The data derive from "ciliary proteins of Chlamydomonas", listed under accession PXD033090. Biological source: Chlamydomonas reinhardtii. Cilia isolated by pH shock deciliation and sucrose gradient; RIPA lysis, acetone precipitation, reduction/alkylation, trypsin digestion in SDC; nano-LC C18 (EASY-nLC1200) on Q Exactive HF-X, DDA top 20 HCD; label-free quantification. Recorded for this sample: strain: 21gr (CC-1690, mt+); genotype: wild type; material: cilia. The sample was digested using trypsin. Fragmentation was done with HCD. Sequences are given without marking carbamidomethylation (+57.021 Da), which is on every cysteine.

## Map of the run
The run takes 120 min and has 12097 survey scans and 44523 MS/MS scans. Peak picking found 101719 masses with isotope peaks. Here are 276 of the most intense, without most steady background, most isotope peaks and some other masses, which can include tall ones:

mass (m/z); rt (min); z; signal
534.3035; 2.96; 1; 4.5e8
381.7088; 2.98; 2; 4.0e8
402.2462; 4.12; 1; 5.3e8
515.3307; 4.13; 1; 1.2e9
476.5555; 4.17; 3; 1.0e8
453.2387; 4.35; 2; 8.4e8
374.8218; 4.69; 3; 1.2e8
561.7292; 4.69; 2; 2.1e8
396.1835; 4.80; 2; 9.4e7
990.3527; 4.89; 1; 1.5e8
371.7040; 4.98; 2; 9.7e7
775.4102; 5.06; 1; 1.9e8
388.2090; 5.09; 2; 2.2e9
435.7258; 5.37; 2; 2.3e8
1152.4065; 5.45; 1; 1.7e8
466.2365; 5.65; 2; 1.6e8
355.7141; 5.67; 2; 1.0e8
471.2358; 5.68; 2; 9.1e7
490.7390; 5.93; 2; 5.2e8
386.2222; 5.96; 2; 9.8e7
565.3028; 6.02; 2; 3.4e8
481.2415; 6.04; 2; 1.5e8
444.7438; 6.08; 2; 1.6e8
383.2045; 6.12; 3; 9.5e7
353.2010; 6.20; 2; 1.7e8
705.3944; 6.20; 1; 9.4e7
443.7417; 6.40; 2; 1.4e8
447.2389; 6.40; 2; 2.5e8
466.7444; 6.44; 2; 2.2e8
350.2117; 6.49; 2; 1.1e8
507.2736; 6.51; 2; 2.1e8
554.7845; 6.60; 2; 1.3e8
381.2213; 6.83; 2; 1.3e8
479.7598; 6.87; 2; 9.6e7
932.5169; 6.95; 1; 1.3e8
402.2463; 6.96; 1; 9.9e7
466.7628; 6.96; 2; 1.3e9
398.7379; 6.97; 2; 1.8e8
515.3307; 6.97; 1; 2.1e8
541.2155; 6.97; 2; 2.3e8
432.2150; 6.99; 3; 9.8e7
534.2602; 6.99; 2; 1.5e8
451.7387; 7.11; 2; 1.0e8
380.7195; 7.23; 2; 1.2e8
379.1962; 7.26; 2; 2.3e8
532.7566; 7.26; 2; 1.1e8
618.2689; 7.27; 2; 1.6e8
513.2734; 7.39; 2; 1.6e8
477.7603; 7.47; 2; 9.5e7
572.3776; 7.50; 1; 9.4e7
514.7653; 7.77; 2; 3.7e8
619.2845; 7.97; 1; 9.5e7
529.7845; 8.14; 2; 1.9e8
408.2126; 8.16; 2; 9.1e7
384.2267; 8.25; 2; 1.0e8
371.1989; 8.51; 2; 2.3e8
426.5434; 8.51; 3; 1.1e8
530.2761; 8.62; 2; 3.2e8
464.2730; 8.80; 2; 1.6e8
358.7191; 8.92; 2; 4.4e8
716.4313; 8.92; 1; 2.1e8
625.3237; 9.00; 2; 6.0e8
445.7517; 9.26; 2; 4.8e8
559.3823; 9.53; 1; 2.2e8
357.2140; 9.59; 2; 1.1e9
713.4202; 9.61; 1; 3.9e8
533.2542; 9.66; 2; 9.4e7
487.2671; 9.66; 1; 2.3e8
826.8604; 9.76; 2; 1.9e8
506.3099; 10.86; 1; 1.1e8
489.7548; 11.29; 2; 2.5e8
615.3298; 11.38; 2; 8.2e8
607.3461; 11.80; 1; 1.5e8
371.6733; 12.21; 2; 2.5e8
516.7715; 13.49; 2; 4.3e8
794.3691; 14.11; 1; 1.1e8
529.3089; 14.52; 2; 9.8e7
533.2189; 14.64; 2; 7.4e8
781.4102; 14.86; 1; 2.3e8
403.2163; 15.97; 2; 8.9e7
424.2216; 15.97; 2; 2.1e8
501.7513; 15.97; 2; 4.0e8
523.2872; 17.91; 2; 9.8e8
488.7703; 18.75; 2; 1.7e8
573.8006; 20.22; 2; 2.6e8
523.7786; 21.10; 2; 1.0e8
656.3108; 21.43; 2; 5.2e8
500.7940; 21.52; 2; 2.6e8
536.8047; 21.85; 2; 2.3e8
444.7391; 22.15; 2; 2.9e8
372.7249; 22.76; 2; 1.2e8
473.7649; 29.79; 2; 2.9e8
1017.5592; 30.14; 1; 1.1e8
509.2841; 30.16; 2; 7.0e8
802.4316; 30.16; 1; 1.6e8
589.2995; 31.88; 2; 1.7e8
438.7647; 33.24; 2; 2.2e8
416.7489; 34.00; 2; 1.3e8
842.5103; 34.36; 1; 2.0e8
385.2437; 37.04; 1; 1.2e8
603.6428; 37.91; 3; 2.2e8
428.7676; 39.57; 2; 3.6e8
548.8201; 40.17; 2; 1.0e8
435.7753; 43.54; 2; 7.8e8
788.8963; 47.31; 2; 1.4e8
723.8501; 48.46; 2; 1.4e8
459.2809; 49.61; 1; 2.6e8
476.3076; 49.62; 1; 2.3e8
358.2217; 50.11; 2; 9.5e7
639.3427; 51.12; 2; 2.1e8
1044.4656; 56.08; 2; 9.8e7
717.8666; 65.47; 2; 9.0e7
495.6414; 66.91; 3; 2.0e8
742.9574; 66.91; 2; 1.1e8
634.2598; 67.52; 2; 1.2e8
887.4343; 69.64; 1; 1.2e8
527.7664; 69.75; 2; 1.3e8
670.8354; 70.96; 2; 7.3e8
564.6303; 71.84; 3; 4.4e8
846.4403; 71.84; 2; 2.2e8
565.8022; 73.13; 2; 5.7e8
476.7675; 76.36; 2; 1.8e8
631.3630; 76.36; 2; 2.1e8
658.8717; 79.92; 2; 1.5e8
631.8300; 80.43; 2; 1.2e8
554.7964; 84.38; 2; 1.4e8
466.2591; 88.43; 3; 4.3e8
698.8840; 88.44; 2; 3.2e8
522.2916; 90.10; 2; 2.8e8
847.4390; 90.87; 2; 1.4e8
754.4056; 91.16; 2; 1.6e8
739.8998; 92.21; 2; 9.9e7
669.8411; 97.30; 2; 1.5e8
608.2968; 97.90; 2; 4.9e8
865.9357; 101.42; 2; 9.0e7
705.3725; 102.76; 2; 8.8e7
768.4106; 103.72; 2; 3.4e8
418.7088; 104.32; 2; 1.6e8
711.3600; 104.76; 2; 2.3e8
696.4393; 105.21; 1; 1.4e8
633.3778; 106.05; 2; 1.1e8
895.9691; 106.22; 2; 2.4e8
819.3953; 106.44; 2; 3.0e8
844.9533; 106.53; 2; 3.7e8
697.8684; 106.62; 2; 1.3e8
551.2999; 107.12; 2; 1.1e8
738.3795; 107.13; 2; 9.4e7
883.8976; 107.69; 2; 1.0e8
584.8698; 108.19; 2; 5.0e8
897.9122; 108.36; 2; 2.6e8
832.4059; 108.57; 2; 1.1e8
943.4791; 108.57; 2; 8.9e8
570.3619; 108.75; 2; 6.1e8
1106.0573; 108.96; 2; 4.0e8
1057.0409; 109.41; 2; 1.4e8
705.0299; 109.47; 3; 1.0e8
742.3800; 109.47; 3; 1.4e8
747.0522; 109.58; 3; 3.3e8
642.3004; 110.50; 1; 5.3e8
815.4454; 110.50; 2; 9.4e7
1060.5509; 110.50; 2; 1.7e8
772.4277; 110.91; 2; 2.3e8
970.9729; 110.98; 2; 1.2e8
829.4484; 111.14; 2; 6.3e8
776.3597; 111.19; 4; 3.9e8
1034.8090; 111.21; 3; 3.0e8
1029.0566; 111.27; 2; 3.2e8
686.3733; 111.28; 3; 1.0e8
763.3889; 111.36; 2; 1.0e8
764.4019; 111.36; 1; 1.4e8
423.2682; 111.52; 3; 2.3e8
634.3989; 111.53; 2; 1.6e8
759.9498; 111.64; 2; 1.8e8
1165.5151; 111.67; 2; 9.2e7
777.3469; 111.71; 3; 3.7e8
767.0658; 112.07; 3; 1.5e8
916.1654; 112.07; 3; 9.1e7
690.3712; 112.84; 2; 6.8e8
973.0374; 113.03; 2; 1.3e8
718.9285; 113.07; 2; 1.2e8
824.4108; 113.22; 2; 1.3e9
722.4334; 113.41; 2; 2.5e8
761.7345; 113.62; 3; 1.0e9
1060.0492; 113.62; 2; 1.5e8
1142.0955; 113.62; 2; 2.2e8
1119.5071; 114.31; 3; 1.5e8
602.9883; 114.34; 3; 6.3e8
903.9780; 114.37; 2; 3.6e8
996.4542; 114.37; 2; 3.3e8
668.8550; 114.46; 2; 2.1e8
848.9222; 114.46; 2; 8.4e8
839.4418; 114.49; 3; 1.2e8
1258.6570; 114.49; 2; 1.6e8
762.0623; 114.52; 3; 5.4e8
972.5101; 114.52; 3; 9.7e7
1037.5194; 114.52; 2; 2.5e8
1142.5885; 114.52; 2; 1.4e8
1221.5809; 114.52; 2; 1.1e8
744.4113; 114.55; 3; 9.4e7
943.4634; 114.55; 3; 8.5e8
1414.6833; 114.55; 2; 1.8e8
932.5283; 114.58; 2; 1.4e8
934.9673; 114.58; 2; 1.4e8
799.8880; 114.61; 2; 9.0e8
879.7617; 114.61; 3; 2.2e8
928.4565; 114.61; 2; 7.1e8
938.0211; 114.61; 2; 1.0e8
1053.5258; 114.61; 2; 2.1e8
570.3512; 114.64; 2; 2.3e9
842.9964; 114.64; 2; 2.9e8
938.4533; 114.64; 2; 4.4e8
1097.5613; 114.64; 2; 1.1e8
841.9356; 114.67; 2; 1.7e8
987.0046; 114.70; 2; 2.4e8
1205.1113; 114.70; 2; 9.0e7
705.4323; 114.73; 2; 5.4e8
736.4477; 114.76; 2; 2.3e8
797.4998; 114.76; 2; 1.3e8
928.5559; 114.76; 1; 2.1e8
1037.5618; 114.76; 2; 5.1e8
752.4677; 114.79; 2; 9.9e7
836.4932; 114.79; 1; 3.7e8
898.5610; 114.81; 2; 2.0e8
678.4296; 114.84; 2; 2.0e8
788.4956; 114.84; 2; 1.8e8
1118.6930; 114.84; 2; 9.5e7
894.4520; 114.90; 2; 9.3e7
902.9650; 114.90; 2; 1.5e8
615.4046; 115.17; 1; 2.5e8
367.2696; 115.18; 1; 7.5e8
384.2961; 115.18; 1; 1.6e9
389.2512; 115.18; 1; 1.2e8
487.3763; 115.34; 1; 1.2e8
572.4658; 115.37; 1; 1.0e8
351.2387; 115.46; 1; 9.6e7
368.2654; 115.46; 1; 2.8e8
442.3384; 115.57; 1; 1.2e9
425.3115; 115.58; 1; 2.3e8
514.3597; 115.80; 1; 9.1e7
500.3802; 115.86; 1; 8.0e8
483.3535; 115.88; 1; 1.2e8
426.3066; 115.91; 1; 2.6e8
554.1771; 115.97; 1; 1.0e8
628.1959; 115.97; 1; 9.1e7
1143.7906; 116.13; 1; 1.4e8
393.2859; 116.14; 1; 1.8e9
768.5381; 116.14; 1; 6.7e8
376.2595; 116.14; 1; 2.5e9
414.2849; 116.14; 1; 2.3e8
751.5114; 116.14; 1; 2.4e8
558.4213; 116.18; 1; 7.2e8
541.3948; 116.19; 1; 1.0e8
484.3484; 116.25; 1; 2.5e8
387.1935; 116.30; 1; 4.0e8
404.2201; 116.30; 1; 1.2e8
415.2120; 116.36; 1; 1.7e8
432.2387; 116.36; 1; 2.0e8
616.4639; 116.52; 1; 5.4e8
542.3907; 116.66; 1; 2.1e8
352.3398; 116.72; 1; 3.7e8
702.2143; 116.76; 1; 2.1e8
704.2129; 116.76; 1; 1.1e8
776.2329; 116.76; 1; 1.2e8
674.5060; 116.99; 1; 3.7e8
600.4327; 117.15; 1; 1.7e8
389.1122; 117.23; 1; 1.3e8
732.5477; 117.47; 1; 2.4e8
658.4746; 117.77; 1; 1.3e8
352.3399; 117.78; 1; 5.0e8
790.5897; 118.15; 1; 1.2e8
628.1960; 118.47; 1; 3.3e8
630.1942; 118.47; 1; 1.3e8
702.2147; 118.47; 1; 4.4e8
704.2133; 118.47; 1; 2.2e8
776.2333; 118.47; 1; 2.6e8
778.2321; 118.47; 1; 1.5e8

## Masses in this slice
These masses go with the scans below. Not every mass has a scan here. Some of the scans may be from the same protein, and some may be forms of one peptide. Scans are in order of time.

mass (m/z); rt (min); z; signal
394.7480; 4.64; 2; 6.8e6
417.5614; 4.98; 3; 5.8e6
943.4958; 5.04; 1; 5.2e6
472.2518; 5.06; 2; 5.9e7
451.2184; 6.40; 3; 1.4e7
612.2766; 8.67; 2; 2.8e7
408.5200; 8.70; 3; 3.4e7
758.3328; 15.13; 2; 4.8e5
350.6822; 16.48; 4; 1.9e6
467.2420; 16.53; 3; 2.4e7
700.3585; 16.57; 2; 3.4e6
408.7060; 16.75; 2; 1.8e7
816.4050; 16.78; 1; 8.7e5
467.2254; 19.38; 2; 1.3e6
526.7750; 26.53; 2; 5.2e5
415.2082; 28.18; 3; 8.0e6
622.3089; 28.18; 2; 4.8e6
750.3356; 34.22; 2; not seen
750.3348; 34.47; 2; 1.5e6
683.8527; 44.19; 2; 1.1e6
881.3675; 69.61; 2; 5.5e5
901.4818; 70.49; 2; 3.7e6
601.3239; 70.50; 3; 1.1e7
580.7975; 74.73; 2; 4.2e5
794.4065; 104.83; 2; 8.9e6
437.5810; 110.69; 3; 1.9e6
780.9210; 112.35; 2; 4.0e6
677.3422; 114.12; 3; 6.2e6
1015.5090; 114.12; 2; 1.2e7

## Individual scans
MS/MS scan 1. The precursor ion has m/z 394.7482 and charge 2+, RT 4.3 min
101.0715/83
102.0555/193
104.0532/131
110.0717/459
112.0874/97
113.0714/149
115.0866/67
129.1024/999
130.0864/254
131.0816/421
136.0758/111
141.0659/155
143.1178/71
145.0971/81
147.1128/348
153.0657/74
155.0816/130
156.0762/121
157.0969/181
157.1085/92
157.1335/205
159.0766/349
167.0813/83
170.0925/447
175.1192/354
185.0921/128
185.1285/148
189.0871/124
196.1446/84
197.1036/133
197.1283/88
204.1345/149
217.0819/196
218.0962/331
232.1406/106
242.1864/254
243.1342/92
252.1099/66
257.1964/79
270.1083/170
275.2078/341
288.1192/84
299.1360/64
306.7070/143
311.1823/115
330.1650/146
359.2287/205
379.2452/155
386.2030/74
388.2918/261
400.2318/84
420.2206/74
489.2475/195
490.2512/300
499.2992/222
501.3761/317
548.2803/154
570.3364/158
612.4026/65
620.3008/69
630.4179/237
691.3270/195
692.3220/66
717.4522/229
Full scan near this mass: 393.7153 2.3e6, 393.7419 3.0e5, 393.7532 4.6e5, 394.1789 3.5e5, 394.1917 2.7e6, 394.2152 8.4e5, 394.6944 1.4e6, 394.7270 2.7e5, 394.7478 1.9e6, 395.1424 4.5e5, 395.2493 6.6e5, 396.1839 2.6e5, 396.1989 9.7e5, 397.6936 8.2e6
Suggested sequence: ASEILKK
Conf.: firm
Interpreted peaks: [(129.1024, "y1-H2O"), (131.0816, "a2"), (159.0766, "b2"), (147.1128, "y1"), (275.2078, "y2"), (501.3761, "y4"), (388.2918, "y3"), (130.0864, "y1-NH3"), (630.4179, "y5"), (717.4522, "y6"), (359.2287, "y6++"), (102.0555, "Imm-E"), (270.1083, "b3-H2O"), (141.0659, "b2-H2O"), (330.1650, "internal SEI"), (306.7070, "y5-H2O++"), (288.1192, "b3"), (257.1964, "y2-H2O"), (612.4026, "y5-H2O")]

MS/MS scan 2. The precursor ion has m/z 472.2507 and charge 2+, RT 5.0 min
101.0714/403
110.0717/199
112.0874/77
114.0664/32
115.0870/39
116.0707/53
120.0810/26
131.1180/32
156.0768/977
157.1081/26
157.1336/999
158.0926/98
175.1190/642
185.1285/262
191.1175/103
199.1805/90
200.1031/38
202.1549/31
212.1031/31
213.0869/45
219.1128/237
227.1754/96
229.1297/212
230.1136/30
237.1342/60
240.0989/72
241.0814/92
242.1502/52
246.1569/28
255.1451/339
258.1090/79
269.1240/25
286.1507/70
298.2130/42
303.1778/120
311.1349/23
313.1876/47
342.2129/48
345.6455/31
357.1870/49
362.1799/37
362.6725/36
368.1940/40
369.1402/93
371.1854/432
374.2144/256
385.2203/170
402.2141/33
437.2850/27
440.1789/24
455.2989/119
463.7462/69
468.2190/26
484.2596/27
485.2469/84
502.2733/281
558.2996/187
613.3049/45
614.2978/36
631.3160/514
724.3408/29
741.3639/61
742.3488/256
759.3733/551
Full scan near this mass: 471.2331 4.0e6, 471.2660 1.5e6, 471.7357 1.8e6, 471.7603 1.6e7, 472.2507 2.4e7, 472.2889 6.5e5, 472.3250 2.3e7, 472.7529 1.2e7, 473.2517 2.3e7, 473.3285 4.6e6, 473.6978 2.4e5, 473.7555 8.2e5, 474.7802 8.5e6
Suggested sequence: ALQEQAQR
Conf.: firm
Interpreted peaks: [(157.1336, "a2"), (175.1190, "y1"), (759.3733, "y6"), (631.3160, "y5"), (371.1854, "y6-H2O++"), (101.0714, "Imm-Q"), (502.2733, "y4"), (185.1285, "b2"), (374.2144, "y3"), (742.3488, "y6-NH3"), (303.1778, "y2"), (158.0926, "y1-NH3"), (485.2469, "y4-NH3"), (258.1090, "internal QE"), (112.0874, "Imm-R-NH3"), (240.0989, "internal QE-H2O"), (286.1507, "y2-NH3"), (741.3639, "y6-H2O"), (242.1502, "internal LQ"), (357.1870, "y3-NH3"), (313.1876, "b3"), (613.3049, "y5-H2O"), (200.1031, "internal QA"), (230.1136, "internal QE-CO"), (484.2596, "y4-H2O"), (157.1081, "y1-H2O")]

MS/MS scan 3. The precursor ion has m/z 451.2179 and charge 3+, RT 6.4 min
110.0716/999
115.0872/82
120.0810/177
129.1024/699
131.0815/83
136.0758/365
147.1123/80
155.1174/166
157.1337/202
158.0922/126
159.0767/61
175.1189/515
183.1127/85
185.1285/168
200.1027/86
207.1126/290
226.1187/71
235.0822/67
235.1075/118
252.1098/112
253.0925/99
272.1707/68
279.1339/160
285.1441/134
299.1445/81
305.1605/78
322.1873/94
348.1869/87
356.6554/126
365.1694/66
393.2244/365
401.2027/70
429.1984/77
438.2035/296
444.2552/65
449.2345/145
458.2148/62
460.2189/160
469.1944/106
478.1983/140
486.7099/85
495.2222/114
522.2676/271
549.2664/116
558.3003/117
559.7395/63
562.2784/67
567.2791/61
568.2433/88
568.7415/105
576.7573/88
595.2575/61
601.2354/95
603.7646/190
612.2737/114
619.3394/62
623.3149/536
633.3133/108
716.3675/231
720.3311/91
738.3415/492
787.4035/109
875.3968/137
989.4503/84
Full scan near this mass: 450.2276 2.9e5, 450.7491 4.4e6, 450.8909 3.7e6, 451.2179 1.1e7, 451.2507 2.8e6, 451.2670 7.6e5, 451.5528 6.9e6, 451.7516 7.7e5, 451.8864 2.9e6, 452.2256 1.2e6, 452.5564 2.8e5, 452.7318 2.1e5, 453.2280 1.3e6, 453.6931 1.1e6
Suggested sequence: KAYNHDTEAFR
Conf.: firm
Interpreted peaks: [(110.0716, "Imm-H"), (623.3149, "y5"), (175.1189, "y1"), (738.3415, "y6"), (393.2244, "y3"), (136.0758, "Imm-Y"), (438.2035, "y7++"), (207.1126, "internal AY-CO"), (522.2676, "y4"), (603.7646, "y10-NH3++"), (120.0810, "Imm-F"), (460.2189, "b4-NH3"), (875.3968, "y7"), (158.0922, "y1-NH3"), (356.6554, "b6-NH3++"), (235.1075, "internal AY"), (495.2222, "y8++"), (612.2737, "y10++"), (252.1098, "internal NH"), (568.7415, "y9-NH3++ isotope"), (253.0925, "internal HD"), (322.1873, "y2"), (720.3311, "y6-H2O"), (576.7573, "y9++"), (568.2433, "y9-NH3++"), (183.1127, "b2-NH3"), (486.7099, "y8-NH3++"), (989.4503, "y8"), (299.1445, "b5-NH3++"), (305.1605, "y2-NH3"), (429.1984, "y7-H2O++"), (365.1694, "b6++")]

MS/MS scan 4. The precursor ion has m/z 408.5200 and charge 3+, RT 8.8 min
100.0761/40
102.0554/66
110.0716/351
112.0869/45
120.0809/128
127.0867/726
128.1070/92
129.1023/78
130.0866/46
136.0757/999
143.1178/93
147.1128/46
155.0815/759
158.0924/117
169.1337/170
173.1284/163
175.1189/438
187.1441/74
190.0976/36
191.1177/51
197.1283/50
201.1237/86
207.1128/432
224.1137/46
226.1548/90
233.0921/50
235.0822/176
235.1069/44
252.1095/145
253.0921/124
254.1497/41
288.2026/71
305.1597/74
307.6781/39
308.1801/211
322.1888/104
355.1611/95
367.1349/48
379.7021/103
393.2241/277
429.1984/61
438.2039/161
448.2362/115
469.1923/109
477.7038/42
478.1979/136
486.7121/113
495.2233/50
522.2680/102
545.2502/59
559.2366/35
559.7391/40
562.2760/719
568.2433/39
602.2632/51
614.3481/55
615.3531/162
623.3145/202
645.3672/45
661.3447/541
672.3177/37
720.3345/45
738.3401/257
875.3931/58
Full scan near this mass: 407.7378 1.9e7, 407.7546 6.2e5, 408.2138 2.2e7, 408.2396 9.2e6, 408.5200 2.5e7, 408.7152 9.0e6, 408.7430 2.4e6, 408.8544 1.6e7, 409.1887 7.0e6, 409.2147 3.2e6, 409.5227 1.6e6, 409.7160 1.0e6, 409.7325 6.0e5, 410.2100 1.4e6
Compared with scan 3, this peptide measures about 128.09 Da lighter. Shared peaks include scan 3's y2, y3, y4, y5, y6, y7, y7++ and y8++.
Suggested sequence: AYNHDTEAFR
Conf.: firm
Interpreted peaks: [(136.0757, "Imm-Y"), (175.1189, "y1"), (207.1128, "a2"), (110.0716, "Imm-H"), (393.2241, "y3"), (738.3401, "y6"), (623.3145, "y5"), (438.2039, "y7++"), (252.1095, "internal NH"), (120.0809, "Imm-F"), (253.0921, "internal HD"), (158.0924, "y1-NH3"), (486.7121, "y8-NH3++"), (322.1888, "y2"), (522.2680, "y4"), (305.1597, "y2-NH3"), (102.0554, "Imm-E"), (429.1984, "y7-H2O++"), (875.3931, "y7"), (495.2233, "y8++"), (367.1349, "internal NHD"), (224.1137, "internal NH-CO"), (720.3345, "y6-H2O"), (112.0869, "Imm-R-NH3"), (235.1069, "b2"), (568.2433, "y9-NH3++")]
Probably mixed in: GPVNCIR [z=2] - b2 155.0815, b3 254.1497, y2 288.2026, y3 448.2362, y4 562.2760, y5 661.3447

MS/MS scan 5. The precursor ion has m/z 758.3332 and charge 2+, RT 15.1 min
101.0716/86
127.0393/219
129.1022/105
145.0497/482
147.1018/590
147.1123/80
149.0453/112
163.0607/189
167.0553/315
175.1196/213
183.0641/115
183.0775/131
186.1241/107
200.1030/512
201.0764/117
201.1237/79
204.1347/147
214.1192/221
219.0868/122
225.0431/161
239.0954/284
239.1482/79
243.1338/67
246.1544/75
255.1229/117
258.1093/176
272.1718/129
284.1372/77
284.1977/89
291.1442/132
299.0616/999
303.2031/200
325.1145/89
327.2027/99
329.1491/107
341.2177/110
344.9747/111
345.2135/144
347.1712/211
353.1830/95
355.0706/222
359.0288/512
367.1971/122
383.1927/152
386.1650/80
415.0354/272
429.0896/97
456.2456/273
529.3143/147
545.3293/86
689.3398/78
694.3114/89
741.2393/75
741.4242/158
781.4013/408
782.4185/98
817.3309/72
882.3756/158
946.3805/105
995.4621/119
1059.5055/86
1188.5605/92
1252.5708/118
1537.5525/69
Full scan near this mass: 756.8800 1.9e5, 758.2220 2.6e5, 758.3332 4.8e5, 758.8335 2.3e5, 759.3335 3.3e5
Suggested sequence: AQEQLENM[Oxidation]M[Oxidation]YAR
Conf.: good
Interpreted peaks: [(200.1030, "b2"), (175.1196, "y1"), (882.3756, "y7-CH4SO"), (183.0775, "b2-NH3"), (995.4621, "y8-CH4SO"), (1252.5708, "y10-CH4SO"), (329.1491, "b3"), (946.3805, "y7"), (101.0716, "Imm-Q"), (246.1544, "y2"), (817.3309, "y6")]

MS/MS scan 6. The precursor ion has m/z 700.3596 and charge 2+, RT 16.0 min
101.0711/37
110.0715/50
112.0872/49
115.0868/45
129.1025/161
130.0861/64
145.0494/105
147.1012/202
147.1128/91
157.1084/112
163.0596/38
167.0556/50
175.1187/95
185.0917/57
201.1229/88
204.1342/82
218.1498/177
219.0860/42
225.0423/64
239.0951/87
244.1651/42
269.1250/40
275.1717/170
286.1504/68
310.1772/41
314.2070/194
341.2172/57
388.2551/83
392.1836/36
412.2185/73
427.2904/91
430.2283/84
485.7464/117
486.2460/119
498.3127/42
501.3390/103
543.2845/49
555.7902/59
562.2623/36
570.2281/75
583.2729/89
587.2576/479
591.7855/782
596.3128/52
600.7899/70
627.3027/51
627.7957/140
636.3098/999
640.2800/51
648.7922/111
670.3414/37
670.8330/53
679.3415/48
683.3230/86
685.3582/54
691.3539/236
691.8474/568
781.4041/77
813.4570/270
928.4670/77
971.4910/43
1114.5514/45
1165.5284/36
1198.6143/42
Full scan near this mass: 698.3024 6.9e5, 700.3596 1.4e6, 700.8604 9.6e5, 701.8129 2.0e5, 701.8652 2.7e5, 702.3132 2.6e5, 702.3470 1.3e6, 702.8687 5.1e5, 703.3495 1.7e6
Suggested sequence: REWDINRPDAK
Conf.: firm
Interpreted peaks: [(591.7855, "b9++"), (691.8474, "parent-NH3++"), (587.2576, "b4"), (813.4570, "y7"), (691.3539, "parent-H2O++"), (218.1498, "y2"), (129.1025, "y1-H2O"), (486.2460, "b7++ isotope"), (485.7464, "b7++"), (147.1128, "y1"), (583.2729, "b9-NH3++"), (201.1229, "y2-NH3"), (430.2283, "y4"), (570.2281, "b4-NH3"), (412.2185, "y4-H2O"), (286.1504, "b2"), (130.0861, "y1-NH3"), (627.3027, "b10++"), (112.0872, "Imm-R-NH3"), (269.1250, "b2-NH3"), (1165.5284, "b9-NH3")]

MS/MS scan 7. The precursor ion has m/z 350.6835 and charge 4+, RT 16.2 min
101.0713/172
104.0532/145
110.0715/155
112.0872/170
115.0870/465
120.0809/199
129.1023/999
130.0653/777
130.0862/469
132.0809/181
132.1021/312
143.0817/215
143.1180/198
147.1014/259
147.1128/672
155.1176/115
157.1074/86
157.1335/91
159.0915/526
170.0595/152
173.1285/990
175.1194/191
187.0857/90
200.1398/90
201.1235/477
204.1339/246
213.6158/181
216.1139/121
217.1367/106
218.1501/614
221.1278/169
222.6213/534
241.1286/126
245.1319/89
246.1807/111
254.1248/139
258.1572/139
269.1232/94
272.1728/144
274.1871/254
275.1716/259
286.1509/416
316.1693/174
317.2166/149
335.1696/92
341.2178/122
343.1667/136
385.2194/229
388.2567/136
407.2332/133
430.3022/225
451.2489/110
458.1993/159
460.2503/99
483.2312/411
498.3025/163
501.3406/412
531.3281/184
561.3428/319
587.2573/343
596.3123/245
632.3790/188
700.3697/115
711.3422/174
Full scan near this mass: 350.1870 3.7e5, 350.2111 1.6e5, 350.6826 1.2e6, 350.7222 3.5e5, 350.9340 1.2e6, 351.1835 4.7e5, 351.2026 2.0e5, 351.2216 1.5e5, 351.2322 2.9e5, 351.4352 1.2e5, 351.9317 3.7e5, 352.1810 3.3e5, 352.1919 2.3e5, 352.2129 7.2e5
The same neutral mass as scan 6, in a different charge state and at about the same time. Recurring here: scan 6's b2, b4, y1 and y2.
Suggested sequence: REWDINRPDAK
Conf.: firm
Interpreted peaks: [(129.1023, "y1-H2O"), (147.1128, "y1"), (218.1501, "y2"), (159.0915, "Imm-W"), (201.1235, "y2-NH3"), (130.0862, "y1-NH3"), (286.1509, "b2"), (483.2312, "internal NRPD"), (587.2573, "b4"), (112.0872, "Imm-R-NH3"), (258.1572, "a2"), (407.2332, "y7++"), (700.3697, "y6"), (269.1232, "b2-NH3"), (200.1398, "y2-H2O")]

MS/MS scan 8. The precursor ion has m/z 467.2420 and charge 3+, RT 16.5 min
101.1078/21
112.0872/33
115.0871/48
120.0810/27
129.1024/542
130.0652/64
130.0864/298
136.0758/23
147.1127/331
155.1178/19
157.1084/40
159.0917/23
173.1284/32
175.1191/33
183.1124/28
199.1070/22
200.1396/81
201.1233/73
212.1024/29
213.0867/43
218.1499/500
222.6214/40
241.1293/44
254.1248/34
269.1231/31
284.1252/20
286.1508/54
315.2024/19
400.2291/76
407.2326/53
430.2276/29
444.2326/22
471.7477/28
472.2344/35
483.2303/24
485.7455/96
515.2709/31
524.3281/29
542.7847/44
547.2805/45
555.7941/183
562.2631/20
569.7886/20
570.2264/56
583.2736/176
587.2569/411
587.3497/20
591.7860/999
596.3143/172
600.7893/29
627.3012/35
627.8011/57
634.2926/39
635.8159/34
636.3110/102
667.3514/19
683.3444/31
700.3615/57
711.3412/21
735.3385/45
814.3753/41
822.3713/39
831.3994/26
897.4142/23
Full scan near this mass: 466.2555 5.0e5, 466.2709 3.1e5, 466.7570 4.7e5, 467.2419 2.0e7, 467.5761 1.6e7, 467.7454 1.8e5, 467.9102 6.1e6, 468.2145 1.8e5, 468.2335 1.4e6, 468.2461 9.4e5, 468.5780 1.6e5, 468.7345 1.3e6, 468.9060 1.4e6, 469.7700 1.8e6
The same neutral mass as scan 6, in a different charge state. Recurring here: scan 6's b2, b4, b7++, b9++, b10++, y1, y2 and y4.
Suggested sequence: REWDINRPDAK
Conf.: firm
Interpreted peaks: [(591.7860, "b9++"), (129.1024, "y1-H2O"), (218.1499, "y2"), (587.2569, "b4"), (147.1127, "y1"), (130.0864, "y1-NH3"), (583.2736, "b9-NH3++"), (485.7455, "b7++"), (200.1396, "y2-H2O"), (201.1233, "y2-NH3"), (700.3615, "parent++"), (570.2264, "b4-NH3"), (286.1508, "b2"), (407.2326, "y7++"), (213.0867, "internal PD"), (627.3012, "b10++"), (472.2344, "b3"), (112.0872, "Imm-R-NH3"), (683.3444, "y6-NH3"), (269.1231, "b2-NH3"), (430.2276, "y4"), (483.2303, "internal NRPD"), (159.0917, "Imm-W"), (444.2326, "a3"), (101.1078, "Imm-K"), (284.1252, "internal PDA")]

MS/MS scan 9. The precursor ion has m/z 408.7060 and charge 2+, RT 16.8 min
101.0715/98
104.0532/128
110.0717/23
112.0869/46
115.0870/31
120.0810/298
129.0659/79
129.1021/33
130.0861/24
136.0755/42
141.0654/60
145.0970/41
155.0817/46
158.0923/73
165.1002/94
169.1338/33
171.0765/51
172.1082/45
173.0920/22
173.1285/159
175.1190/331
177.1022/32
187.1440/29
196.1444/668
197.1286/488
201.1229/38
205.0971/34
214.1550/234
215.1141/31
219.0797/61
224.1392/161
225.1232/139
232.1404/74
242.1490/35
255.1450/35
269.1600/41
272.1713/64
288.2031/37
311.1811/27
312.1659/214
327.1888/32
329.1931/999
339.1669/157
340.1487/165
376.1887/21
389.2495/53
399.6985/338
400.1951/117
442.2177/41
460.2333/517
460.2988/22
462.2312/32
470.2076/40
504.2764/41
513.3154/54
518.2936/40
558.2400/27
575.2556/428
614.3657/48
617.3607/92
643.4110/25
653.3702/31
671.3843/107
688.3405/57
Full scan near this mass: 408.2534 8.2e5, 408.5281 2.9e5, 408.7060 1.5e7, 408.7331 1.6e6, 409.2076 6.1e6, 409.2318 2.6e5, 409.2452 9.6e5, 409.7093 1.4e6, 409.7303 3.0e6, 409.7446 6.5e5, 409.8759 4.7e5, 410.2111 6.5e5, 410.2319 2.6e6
Suggested sequence: QLDMPGR
Conf.: firm
Interpreted peaks: [(329.1931, "y3"), (460.2333, "y4"), (575.2556, "y5"), (399.6985, "parent-H2O++"), (175.1190, "y1"), (214.1550, "a2"), (312.1659, "y3-NH3"), (340.1487, "b3-NH3"), (224.1392, "b2-H2O"), (339.1669, "b3-H2O"), (225.1232, "b2-NH3"), (104.0532, "Imm-M"), (400.1951, "parent-NH3++"), (101.0715, "a1"), (232.1404, "y2"), (158.0923, "y1-NH3"), (688.3405, "y6"), (155.0817, "internal PG"), (112.0869, "Imm-R-NH3"), (470.2076, "b4-H2O"), (242.1490, "b2"), (215.1141, "y2-NH3"), (311.1811, "y3-H2O")]

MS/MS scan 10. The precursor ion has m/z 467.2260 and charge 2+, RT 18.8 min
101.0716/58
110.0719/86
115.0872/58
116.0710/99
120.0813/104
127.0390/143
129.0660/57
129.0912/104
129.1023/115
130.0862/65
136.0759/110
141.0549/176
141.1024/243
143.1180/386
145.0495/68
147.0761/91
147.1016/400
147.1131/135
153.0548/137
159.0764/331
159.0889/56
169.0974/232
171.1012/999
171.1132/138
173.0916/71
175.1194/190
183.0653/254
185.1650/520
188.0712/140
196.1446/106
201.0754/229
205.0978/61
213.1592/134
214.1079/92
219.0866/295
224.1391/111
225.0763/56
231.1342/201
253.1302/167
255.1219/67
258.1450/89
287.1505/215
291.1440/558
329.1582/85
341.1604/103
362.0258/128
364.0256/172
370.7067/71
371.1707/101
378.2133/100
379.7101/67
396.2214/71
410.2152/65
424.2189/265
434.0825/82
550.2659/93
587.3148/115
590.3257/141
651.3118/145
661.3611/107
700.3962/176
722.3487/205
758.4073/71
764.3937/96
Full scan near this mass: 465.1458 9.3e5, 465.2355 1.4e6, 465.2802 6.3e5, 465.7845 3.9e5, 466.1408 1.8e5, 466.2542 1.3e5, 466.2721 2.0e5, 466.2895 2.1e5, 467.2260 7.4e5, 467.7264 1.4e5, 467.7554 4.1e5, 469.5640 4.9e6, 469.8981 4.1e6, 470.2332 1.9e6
Suggested sequence: unknown

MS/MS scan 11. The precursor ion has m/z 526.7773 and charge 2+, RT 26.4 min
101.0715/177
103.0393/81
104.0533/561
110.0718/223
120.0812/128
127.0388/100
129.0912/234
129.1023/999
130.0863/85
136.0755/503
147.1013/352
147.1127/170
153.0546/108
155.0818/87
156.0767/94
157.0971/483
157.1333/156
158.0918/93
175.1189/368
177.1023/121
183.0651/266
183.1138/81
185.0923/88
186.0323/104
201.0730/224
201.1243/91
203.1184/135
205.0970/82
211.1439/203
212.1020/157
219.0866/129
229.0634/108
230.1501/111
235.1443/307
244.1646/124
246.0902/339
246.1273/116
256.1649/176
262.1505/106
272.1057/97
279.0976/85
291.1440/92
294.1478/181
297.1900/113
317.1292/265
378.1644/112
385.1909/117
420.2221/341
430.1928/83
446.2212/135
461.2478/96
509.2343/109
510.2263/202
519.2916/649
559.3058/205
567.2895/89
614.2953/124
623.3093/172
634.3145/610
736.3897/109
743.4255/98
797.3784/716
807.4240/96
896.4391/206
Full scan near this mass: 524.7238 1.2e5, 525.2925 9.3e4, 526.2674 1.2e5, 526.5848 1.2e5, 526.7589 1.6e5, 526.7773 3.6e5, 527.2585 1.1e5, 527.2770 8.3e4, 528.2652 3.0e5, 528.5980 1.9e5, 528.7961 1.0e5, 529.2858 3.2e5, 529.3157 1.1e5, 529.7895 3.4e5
Suggested sequence: GVVYDVSASR
Conf.: good
Interpreted peaks: [(129.1023, "a2"), (797.3784, "y7"), (519.2916, "y5"), (634.3145, "y6"), (136.0755, "Imm-Y"), (157.0971, "b2"), (175.1189, "y1"), (420.2221, "y4"), (896.4391, "y8"), (256.1649, "b3"), (378.1644, "internal VYD"), (262.1505, "y2"), (158.0918, "y1-NH3")]
Probably mixed in: MNALLSEM[Oxidation]K [z=2] - y1 147.1127, b2 246.0902, y2 294.1478, b3 317.1292, y4 510.2263, y5 623.3093, y6 736.3897, y7 807.4240

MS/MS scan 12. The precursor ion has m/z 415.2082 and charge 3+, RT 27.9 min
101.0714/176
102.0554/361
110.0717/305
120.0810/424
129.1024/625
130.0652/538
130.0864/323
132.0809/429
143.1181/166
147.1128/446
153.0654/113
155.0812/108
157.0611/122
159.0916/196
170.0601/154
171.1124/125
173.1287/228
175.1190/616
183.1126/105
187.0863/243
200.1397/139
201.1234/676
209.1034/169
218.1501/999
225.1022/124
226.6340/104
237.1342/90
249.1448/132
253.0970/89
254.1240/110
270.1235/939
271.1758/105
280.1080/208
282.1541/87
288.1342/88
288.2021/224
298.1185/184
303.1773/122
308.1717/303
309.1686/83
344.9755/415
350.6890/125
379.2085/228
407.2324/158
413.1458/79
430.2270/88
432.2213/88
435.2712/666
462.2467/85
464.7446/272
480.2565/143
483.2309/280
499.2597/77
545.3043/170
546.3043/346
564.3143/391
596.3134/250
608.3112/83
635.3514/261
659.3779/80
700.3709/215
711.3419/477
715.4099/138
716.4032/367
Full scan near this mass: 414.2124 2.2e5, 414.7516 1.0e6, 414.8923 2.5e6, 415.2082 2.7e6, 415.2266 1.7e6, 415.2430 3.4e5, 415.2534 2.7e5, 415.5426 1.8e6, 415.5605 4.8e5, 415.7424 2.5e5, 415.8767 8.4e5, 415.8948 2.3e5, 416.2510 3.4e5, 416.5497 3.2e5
Against scan 8, the neutral mass is about 156.10 Da lighter. The peaks in common include scan 8's y1, y2, y4 and y7++.
Suggested sequence: EWDINRPDAK
Conf.: firm
Interpreted peaks: [(218.1501, "y2"), (201.1234, "y2-NH3"), (129.1024, "y1-H2O"), (147.1128, "y1"), (102.0554, "a1"), (130.0864, "y1-NH3"), (483.2309, "internal NRPD"), (464.7446, "y8++"), (700.3709, "y6"), (159.0916, "Imm-W"), (298.1185, "b2-H2O"), (407.2324, "y7++"), (200.1397, "y2-H2O"), (350.6890, "y6++"), (430.2270, "y4"), (288.1342, "a2"), (413.1458, "b3-H2O"), (499.2597, "internal DINR")]
Probably mixed in: AVHATQAEFLR [z=3] - b2 171.1124, y1 175.1190, y2 288.2021, b3 308.1717, b4 379.2085, y3 435.2712, b5 480.2565, y4 564.3143, b6 608.3112, y5 635.3514

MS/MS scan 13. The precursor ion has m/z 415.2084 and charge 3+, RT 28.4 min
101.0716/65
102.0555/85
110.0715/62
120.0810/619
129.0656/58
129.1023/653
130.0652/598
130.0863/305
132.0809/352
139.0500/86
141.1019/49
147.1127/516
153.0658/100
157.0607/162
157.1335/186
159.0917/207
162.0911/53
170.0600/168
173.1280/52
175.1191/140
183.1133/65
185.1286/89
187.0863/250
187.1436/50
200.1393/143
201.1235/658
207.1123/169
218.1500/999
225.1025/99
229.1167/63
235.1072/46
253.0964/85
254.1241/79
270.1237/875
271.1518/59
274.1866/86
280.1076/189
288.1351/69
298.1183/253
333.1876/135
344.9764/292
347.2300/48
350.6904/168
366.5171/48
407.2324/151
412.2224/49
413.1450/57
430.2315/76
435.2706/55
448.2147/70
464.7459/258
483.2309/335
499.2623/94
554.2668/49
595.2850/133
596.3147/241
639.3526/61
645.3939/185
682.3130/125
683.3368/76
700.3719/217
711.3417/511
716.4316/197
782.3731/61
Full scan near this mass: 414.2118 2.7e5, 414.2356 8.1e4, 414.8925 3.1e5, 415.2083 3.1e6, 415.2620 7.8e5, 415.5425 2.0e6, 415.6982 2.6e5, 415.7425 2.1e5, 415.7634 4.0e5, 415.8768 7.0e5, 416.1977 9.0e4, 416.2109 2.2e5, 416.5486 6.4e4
Same precursor as scan 12. The peaks in common include that scan's y1, y2, y4, y6, y6++, y7++ and y8++.
Suggested sequence: EWDINRPDAK
Conf.: firm
Interpreted peaks: [(218.1500, "y2"), (201.1235, "y2-NH3"), (129.1023, "y1-H2O"), (147.1127, "y1"), (483.2309, "internal NRPD"), (130.0863, "y1-NH3"), (464.7459, "y8++"), (298.1183, "b2-H2O"), (700.3719, "y6"), (159.0917, "Imm-W"), (350.6904, "y6++"), (407.2324, "y7++"), (200.1393, "y2-H2O"), (499.2623, "internal DINR"), (102.0555, "a1"), (430.2315, "y4"), (288.1351, "a2"), (413.1450, "b3-H2O"), (412.2224, "y4-H2O")]

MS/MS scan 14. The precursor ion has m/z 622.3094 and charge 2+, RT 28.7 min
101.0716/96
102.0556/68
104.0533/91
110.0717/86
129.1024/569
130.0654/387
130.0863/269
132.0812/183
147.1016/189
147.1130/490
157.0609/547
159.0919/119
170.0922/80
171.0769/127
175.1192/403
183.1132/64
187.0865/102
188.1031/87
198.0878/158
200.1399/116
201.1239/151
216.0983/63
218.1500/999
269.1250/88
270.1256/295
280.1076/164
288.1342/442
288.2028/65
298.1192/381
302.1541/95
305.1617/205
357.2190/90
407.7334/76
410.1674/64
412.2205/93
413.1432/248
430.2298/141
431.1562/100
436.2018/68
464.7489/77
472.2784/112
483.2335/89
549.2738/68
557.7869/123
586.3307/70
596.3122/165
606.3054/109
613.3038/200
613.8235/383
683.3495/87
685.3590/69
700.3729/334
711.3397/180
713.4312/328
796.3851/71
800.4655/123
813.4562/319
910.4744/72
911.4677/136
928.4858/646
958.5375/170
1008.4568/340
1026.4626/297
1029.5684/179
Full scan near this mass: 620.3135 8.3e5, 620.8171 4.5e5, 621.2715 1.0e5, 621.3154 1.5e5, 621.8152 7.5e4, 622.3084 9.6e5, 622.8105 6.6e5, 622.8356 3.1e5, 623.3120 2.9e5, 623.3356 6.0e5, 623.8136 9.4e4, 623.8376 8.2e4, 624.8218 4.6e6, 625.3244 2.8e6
Same neutral mass as scan 13, at another charge and at about the same time. Shared peaks include scan 13's y1, y2, y4, y6 and y8++.
Suggested sequence: EWDINRPDAK
Conf.: firm
Interpreted peaks: [(218.1500, "y2"), (928.4858, "y8"), (129.1024, "y1-H2O"), (147.1130, "y1"), (288.1342, "a2"), (298.1192, "b2-H2O"), (1008.4568, "b8-H2O"), (700.3729, "y6"), (813.4562, "y7"), (1026.4626, "b8"), (130.0863, "y1-NH3"), (413.1432, "b3-H2O"), (613.3038, "parent-H2O++"), (201.1239, "y2-NH3"), (430.2298, "y4"), (557.7869, "y9++"), (159.0919, "Imm-W"), (200.1399, "y2-H2O"), (431.1562, "b3"), (412.2205, "y4-H2O"), (483.2335, "internal NRPD"), (683.3495, "y6-NH3"), (464.7489, "y8++"), (910.4744, "y8-H2O"), (586.3307, "y5"), (549.2738, "y9-NH3++"), (102.0556, "a1")]

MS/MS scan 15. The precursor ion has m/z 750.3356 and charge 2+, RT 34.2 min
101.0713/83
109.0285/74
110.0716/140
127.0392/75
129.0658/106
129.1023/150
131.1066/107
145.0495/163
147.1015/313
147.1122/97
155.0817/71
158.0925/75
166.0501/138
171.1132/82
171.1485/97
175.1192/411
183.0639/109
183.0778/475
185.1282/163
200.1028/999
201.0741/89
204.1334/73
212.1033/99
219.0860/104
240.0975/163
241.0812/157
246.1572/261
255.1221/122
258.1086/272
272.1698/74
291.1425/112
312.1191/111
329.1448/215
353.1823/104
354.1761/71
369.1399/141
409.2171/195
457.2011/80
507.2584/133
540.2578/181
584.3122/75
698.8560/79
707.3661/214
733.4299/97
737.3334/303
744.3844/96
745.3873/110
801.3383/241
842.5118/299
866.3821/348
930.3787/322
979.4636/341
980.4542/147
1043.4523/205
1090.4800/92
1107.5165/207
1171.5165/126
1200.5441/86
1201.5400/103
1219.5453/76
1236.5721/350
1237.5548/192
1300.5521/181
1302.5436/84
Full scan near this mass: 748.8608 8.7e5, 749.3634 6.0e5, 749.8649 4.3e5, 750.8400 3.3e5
Relative to scan 5, the neutral mass is about 16.00 Da lighter. Shared peaks include scan 5's b2, b3, y1 and y2. Moved by the same mass: scan 5's y6 to 801.3383, y7 to 930.3787.
Suggested sequence: AQEQLENM[Oxidation]MYAR
Conf.: good
Interpreted peaks: [(200.1028, "b2"), (183.0778, "b2-NH3"), (175.1192, "y1"), (1236.5721, "y10-CH4SO"), (866.3821, "y7-CH4SO"), (979.4636, "y8-CH4SO"), (930.3787, "y7"), (737.3334, "y6-CH4SO"), (246.1572, "y2"), (801.3383, "y6"), (329.1448, "b3"), (1107.5165, "y9-CH4SO"), (1043.4523, "y8"), (409.2171, "y3"), (540.2578, "y4"), (1300.5521, "y10"), (1171.5165, "y9"), (312.1191, "b3-NH3"), (101.0713, "Imm-Q"), (457.2011, "b4"), (158.0925, "y1-NH3")]

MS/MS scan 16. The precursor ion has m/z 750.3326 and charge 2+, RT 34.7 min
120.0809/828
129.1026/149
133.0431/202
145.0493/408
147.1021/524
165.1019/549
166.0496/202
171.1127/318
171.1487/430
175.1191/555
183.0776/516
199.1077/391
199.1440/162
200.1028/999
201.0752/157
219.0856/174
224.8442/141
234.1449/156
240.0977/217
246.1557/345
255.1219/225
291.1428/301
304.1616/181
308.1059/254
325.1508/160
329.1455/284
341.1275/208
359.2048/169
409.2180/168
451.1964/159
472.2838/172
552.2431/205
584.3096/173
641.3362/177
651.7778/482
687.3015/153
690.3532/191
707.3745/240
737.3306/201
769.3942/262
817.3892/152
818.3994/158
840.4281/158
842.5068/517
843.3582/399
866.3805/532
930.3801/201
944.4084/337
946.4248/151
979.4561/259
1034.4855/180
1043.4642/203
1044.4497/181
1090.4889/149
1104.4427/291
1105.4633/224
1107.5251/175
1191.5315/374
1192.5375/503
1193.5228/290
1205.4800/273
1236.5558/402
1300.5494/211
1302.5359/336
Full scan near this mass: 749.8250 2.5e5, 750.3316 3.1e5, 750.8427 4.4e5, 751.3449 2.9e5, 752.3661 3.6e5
The same precursor as scan 15. A modification may sit on another residue here, which would move the fragments between the two sites. The peaks in common include scan 15's b2, b3, y1, y2, y3, y7 and y8.
Suggested sequence: AQEQLENMM[Oxidation]YAR
Conf.: tentative
Other candidates: AQEQLENM[Oxidation]MYAR (tentative)
The peaks do not settle the modification site.
Interpreted peaks for the first candidate: [(200.1028, "b2"), (175.1191, "y1"), (866.3805, "y7-CH4SO"), (183.0776, "b2-NH3"), (246.1557, "y2"), (944.4084, "b8"), (329.1455, "b3"), (1043.4642, "y8"), (930.3801, "y7"), (1107.5251, "y9-CH4SO"), (409.2180, "y3"), (687.3015, "y5")]

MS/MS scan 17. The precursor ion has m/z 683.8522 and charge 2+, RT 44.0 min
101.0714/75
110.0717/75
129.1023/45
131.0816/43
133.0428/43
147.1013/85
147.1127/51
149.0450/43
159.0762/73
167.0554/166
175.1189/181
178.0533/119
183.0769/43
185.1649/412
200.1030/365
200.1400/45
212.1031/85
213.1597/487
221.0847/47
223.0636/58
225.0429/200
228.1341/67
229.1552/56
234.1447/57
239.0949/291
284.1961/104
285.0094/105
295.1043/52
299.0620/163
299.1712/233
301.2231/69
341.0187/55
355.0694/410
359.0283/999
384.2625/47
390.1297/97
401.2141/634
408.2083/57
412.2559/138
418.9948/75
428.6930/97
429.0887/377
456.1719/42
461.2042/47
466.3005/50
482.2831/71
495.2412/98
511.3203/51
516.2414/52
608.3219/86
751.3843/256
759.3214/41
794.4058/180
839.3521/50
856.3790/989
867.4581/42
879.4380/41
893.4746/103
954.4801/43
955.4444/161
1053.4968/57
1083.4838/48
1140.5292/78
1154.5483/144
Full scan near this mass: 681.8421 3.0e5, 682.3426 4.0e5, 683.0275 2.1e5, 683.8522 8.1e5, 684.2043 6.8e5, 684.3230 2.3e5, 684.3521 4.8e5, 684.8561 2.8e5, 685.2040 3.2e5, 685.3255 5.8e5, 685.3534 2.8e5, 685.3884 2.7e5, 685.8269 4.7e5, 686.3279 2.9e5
Suggested sequence: LVAQVPNEDPER
Conf.: firm
Interpreted peaks: [(856.3790, "y7"), (401.2141, "y3"), (213.1597, "b2"), (185.1649, "a2"), (299.1712, "internal VAQ"), (175.1189, "y1"), (955.4444, "y8"), (1154.5483, "y10"), (412.2559, "b4"), (284.1961, "b3"), (428.6930, "y7++"), (101.0714, "Imm-Q"), (516.2414, "y4"), (511.3203, "b5"), (839.3521, "y7-NH3"), (384.2625, "a4"), (456.1719, "internal PNED"), (759.3214, "y6")]

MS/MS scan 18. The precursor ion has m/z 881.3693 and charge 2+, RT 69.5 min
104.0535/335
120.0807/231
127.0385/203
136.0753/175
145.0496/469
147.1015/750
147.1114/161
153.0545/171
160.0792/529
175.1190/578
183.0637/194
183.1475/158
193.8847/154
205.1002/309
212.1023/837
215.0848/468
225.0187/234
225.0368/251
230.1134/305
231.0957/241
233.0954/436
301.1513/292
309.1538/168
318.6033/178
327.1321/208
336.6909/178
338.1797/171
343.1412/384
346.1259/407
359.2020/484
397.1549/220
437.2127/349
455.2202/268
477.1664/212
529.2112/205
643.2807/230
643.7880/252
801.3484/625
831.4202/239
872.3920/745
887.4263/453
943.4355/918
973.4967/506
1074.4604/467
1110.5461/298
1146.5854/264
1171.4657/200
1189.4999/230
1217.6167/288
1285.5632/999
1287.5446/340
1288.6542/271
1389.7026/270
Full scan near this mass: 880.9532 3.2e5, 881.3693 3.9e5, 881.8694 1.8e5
Suggested sequence: MTEDPNMAASSMSAYR
Conf.: firm
Interpreted peaks: [(1285.5632, "y12"), (943.4355, "y9"), (212.1023, "internal AAS-H2O"), (872.3920, "y8"), (801.3484, "y7"), (175.1190, "y1"), (215.0848, "b2-H2O"), (1074.4604, "y10"), (233.0954, "b2"), (346.1259, "internal TED"), (343.1412, "internal PNM"), (104.0535, "Imm-M"), (205.1002, "a2"), (230.1134, "internal AAS"), (643.7880, "y12++ isotope"), (643.2807, "y12++"), (477.1664, "b4"), (327.1321, "internal DPN"), (1171.4657, "y11-NH3"), (136.0753, "Imm-Y"), (338.1797, "y2")]

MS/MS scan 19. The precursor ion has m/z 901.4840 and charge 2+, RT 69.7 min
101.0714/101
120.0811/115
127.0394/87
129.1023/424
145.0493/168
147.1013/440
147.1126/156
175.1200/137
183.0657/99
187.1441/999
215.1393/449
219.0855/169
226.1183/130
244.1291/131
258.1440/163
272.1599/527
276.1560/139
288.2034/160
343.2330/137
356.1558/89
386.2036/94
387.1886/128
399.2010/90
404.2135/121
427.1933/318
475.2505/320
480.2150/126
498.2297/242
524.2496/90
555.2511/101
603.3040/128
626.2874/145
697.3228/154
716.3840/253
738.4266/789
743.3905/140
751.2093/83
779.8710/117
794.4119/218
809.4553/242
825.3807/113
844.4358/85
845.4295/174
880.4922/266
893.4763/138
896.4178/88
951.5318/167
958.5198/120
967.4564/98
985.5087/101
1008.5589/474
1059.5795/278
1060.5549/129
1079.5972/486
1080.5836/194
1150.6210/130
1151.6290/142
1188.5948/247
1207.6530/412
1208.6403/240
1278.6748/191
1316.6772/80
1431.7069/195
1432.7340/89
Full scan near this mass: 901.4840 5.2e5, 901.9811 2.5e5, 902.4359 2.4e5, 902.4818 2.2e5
Suggested sequence: TIGVDKETLELQAQEK
Conf.: firm
Interpreted peaks: [(187.1441, "a2"), (272.1599, "b3"), (215.1393, "b2"), (129.1023, "y1-H2O"), (475.2505, "y4"), (1059.5795, "y9"), (716.3840, "y6"), (1188.5948, "y10"), (794.4119, "y14++"), (1431.7069, "y12"), (845.4295, "y7"), (258.1440, "y2-H2O"), (147.1126, "y1"), (743.3905, "b7"), (276.1560, "y2"), (387.1886, "y3-NH3"), (603.3040, "y5"), (404.2135, "y3"), (958.5198, "y8"), (101.0714, "Imm-Q"), (386.2036, "y3-H2O"), (844.4358, "b8")]

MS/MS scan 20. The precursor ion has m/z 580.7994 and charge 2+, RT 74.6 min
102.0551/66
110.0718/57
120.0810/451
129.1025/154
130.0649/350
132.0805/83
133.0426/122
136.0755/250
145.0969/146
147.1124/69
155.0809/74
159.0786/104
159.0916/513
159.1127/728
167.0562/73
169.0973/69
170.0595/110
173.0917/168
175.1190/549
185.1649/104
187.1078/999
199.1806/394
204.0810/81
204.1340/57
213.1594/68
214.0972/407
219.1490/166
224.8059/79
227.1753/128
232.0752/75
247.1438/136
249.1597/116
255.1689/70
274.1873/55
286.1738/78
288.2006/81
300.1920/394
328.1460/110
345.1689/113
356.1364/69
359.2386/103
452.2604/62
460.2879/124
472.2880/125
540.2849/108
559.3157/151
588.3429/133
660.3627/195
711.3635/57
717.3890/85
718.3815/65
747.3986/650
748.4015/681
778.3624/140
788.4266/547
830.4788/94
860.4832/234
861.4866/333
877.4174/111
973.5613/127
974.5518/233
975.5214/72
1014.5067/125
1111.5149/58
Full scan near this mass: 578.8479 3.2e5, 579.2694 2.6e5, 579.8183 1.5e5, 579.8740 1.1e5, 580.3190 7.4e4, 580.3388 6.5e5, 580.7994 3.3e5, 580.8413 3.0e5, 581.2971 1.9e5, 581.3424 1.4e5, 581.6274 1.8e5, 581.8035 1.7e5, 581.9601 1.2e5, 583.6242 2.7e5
Suggested sequence: WWAEQTAIR
Conf.: firm
Interpreted peaks: [(175.1190, "y1"), (788.4266, "y7"), (159.0916, "Imm-W"), (588.3429, "y5"), (460.2879, "y4"), (345.1689, "a2"), (359.2386, "y3"), (717.3890, "y6"), (288.2006, "y2"), (102.0551, "Imm-E")]

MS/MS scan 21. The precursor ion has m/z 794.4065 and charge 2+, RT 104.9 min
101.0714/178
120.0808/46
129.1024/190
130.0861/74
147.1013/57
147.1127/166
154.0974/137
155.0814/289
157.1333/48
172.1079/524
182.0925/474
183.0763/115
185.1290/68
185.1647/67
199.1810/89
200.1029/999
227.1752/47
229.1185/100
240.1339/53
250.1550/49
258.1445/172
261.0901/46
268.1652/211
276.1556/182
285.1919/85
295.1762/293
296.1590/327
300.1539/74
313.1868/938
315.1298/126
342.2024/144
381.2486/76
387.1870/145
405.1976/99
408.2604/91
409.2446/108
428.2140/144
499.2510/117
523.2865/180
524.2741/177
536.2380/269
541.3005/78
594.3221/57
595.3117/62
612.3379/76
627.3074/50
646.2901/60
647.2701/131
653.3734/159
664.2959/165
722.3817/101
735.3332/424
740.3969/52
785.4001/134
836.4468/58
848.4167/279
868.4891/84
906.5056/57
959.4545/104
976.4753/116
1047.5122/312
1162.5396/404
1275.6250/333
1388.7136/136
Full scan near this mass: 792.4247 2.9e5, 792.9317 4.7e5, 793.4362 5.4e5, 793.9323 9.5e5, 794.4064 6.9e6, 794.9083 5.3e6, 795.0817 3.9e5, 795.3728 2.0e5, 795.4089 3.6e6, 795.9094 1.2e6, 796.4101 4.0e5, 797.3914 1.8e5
Suggested sequence: QAILDAQLAQMEEK
Conf.: firm
Interpreted peaks: [(200.1029, "b2"), (313.1868, "b3"), (172.1079, "a2"), (182.0925, "b2-H2O"), (735.3332, "y6"), (1162.5396, "y10"), (1275.6250, "y11"), (296.1590, "b3-NH3"), (1047.5122, "y9"), (295.1762, "b3-H2O"), (848.4167, "y7"), (536.2380, "y4"), (129.1024, "y1-H2O"), (276.1556, "y2"), (523.2865, "b5-H2O"), (101.0714, "a1"), (524.2741, "b5-NH3"), (258.1445, "y2-H2O"), (147.1127, "y1"), (664.2959, "y5"), (387.1870, "y3-H2O"), (342.2024, "internal ILD"), (428.2140, "internal LDAQ"), (1388.7136, "y12"), (785.4001, "parent-H2O++"), (647.2701, "y5-NH3"), (315.1298, "internal DAQ"), (976.4753, "y8"), (183.0763, "b2-NH3"), (409.2446, "b4-NH3"), (959.4545, "y8-NH3"), (722.3817, "b7-H2O"), (229.1185, "internal LD"), (405.1976, "y3"), (408.2604, "b4-H2O"), (199.1810, "internal IL-CO"), (285.1919, "a3"), (541.3005, "b5"), (612.3379, "b6"), (300.1539, "internal LDA"), (130.0861, "y1-NH3"), (185.1290, "internal AI"), (595.3117, "b6-NH3"), (646.2901, "y5-H2O"), (836.4468, "b8-NH3"), (906.5056, "b9-H2O"), (594.3221, "b6-H2O"), (740.3969, "b7"), (157.1333, "internal AI-CO"), (227.1752, "internal IL"), (261.0901, "internal ME")]

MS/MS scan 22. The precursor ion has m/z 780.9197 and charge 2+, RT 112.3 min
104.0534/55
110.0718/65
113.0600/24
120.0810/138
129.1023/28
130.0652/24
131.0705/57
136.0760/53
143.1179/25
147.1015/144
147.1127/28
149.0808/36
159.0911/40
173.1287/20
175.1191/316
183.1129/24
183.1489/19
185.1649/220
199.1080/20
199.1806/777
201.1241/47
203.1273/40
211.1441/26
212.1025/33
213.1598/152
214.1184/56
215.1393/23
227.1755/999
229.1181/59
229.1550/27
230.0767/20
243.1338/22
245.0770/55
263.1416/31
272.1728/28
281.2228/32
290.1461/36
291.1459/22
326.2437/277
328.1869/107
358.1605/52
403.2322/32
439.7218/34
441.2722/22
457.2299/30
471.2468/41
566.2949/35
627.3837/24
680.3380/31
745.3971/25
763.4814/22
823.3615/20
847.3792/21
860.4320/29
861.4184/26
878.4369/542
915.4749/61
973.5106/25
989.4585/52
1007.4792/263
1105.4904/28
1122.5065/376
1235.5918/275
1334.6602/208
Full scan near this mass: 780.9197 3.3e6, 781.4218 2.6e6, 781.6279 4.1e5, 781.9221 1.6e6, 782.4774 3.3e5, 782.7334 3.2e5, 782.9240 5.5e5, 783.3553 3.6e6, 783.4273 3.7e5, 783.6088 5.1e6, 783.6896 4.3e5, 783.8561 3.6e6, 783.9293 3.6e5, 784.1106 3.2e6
Suggested sequence: DLVLLEEAAEFVGR
Conf.: good
Interpreted peaks: [(878.4369, "y8"), (175.1191, "y1"), (326.2437, "internal LVL"), (1007.4792, "y9"), (120.0810, "Imm-F"), (328.1869, "b3"), (229.1181, "b2"), (201.1241, "a2"), (439.7218, "y8++"), (860.4320, "y8-H2O"), (861.4184, "y8-NH3"), (441.2722, "b4")]

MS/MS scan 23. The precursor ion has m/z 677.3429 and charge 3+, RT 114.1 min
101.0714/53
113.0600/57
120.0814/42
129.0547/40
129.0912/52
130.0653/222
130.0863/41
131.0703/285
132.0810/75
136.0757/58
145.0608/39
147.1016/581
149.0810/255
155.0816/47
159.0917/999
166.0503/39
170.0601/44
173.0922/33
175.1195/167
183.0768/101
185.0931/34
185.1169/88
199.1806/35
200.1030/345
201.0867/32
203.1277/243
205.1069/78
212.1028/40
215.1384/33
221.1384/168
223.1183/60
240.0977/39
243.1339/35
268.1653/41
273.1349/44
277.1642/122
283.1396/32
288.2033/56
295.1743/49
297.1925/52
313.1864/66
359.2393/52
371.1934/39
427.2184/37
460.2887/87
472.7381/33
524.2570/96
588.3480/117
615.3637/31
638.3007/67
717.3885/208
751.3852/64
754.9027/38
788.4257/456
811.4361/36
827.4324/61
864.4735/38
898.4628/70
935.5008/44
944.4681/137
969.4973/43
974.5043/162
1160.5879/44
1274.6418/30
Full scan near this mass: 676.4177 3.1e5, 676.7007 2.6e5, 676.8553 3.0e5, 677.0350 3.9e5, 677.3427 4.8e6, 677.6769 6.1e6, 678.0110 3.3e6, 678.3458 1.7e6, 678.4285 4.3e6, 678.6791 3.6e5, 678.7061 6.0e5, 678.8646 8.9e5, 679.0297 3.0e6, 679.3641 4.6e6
Compared with scan 20, this peptide measures about 869.42 Da heavier. Recurring here: that scan's y1, y2, y3, y4, y5, y6 and y7.
Suggested sequence: AQIEQSVNWWAEQTAIR
Conf.: firm
Interpreted peaks: [(159.0917, "Imm-W"), (788.4257, "y7"), (200.1030, "b2"), (717.3885, "y6"), (175.1195, "y1"), (974.5043, "y8"), (588.3480, "y5"), (183.0768, "b2-NH3"), (460.2887, "y4"), (313.1864, "b3"), (288.2033, "y2"), (101.0714, "Imm-Q"), (359.2393, "y3"), (295.1743, "b3-H2O"), (155.0816, "internal TA-H2O"), (1160.5879, "y9"), (371.1934, "internal QIE"), (243.1339, "internal IE"), (215.1384, "internal IE-CO"), (173.0922, "internal TA"), (201.0867, "internal AE"), (1274.6418, "y10")]

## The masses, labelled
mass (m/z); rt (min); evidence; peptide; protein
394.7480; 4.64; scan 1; ASEILKK; RIB43a
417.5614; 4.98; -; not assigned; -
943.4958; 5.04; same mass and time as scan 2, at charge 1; ALQEQAQR; RIB43a
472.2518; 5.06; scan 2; ALQEQAQR; RIB43a
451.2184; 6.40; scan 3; KAYNHDTEAFR; RIB43a
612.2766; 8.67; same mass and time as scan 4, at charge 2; AYNHDTEAFR; RIB43a
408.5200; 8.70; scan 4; AYNHDTEAFR; RIB43a
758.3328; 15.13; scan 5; AQEQLENM[Oxidation]M[Oxidation]YAR; RIB43a
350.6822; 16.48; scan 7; REWDINRPDAK; RIB43a
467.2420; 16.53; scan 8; REWDINRPDAK; RIB43a
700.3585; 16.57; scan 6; REWDINRPDAK; RIB43a
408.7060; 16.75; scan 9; QLDMPGR; RIB43a
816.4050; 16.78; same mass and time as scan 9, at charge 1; QLDMPGR; RIB43a
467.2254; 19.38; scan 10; not assigned; -
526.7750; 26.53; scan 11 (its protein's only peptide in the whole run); GVVYDVSASR; Cytochrome b5 heme-binding domain-containing protein (A0A2K3CZN1) (rests on one peptide)
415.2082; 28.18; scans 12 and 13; EWDINRPDAK; RIB43a
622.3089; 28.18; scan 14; EWDINRPDAK; RIB43a
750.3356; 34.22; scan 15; AQEQLENM[Oxidation]MYAR; RIB43a
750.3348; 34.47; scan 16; AQEQLENMM[Oxidation]YAR (site uncertain); RIB43a
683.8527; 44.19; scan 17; LVAQVPNEDPER; RIB43a
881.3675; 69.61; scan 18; MTEDPNMAASSMSAYR; RIB43a
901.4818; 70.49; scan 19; TIGVDKETLELQAQEK; RIB43a
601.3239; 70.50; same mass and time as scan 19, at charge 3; TIGVDKETLELQAQEK; RIB43a
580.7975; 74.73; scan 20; WWAEQTAIR; RIB43a
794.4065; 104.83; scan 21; QAILDAQLAQMEEK; RIB43a
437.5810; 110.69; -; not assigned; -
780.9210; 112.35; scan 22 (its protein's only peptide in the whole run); DLVLLEEAAEFVGR; Iron hydrogenase small subunit domain-containing protein (A0A2K3DZD2) (rests on one peptide)
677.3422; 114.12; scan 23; AQIEQSVNWWAEQTAIR; RIB43a
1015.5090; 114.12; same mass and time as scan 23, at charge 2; AQIEQSVNWWAEQTAIR; RIB43a

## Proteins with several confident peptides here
- Scans 1, 2, 3, 4, 5, 6, 7, 8, 9, 12, 13, 14, 15, 16, 17, 18, 19, 20, 21 and 23: 14 peptides of Flagellar protofilament ribbon protein (RIB43a, Q9M6B0). These scans cover residues 4-15, 26-41, 78-88, 98-115, 144-160, 242-257, 272-285, 290-301, 309-316 and 328-334 of its 367 residues.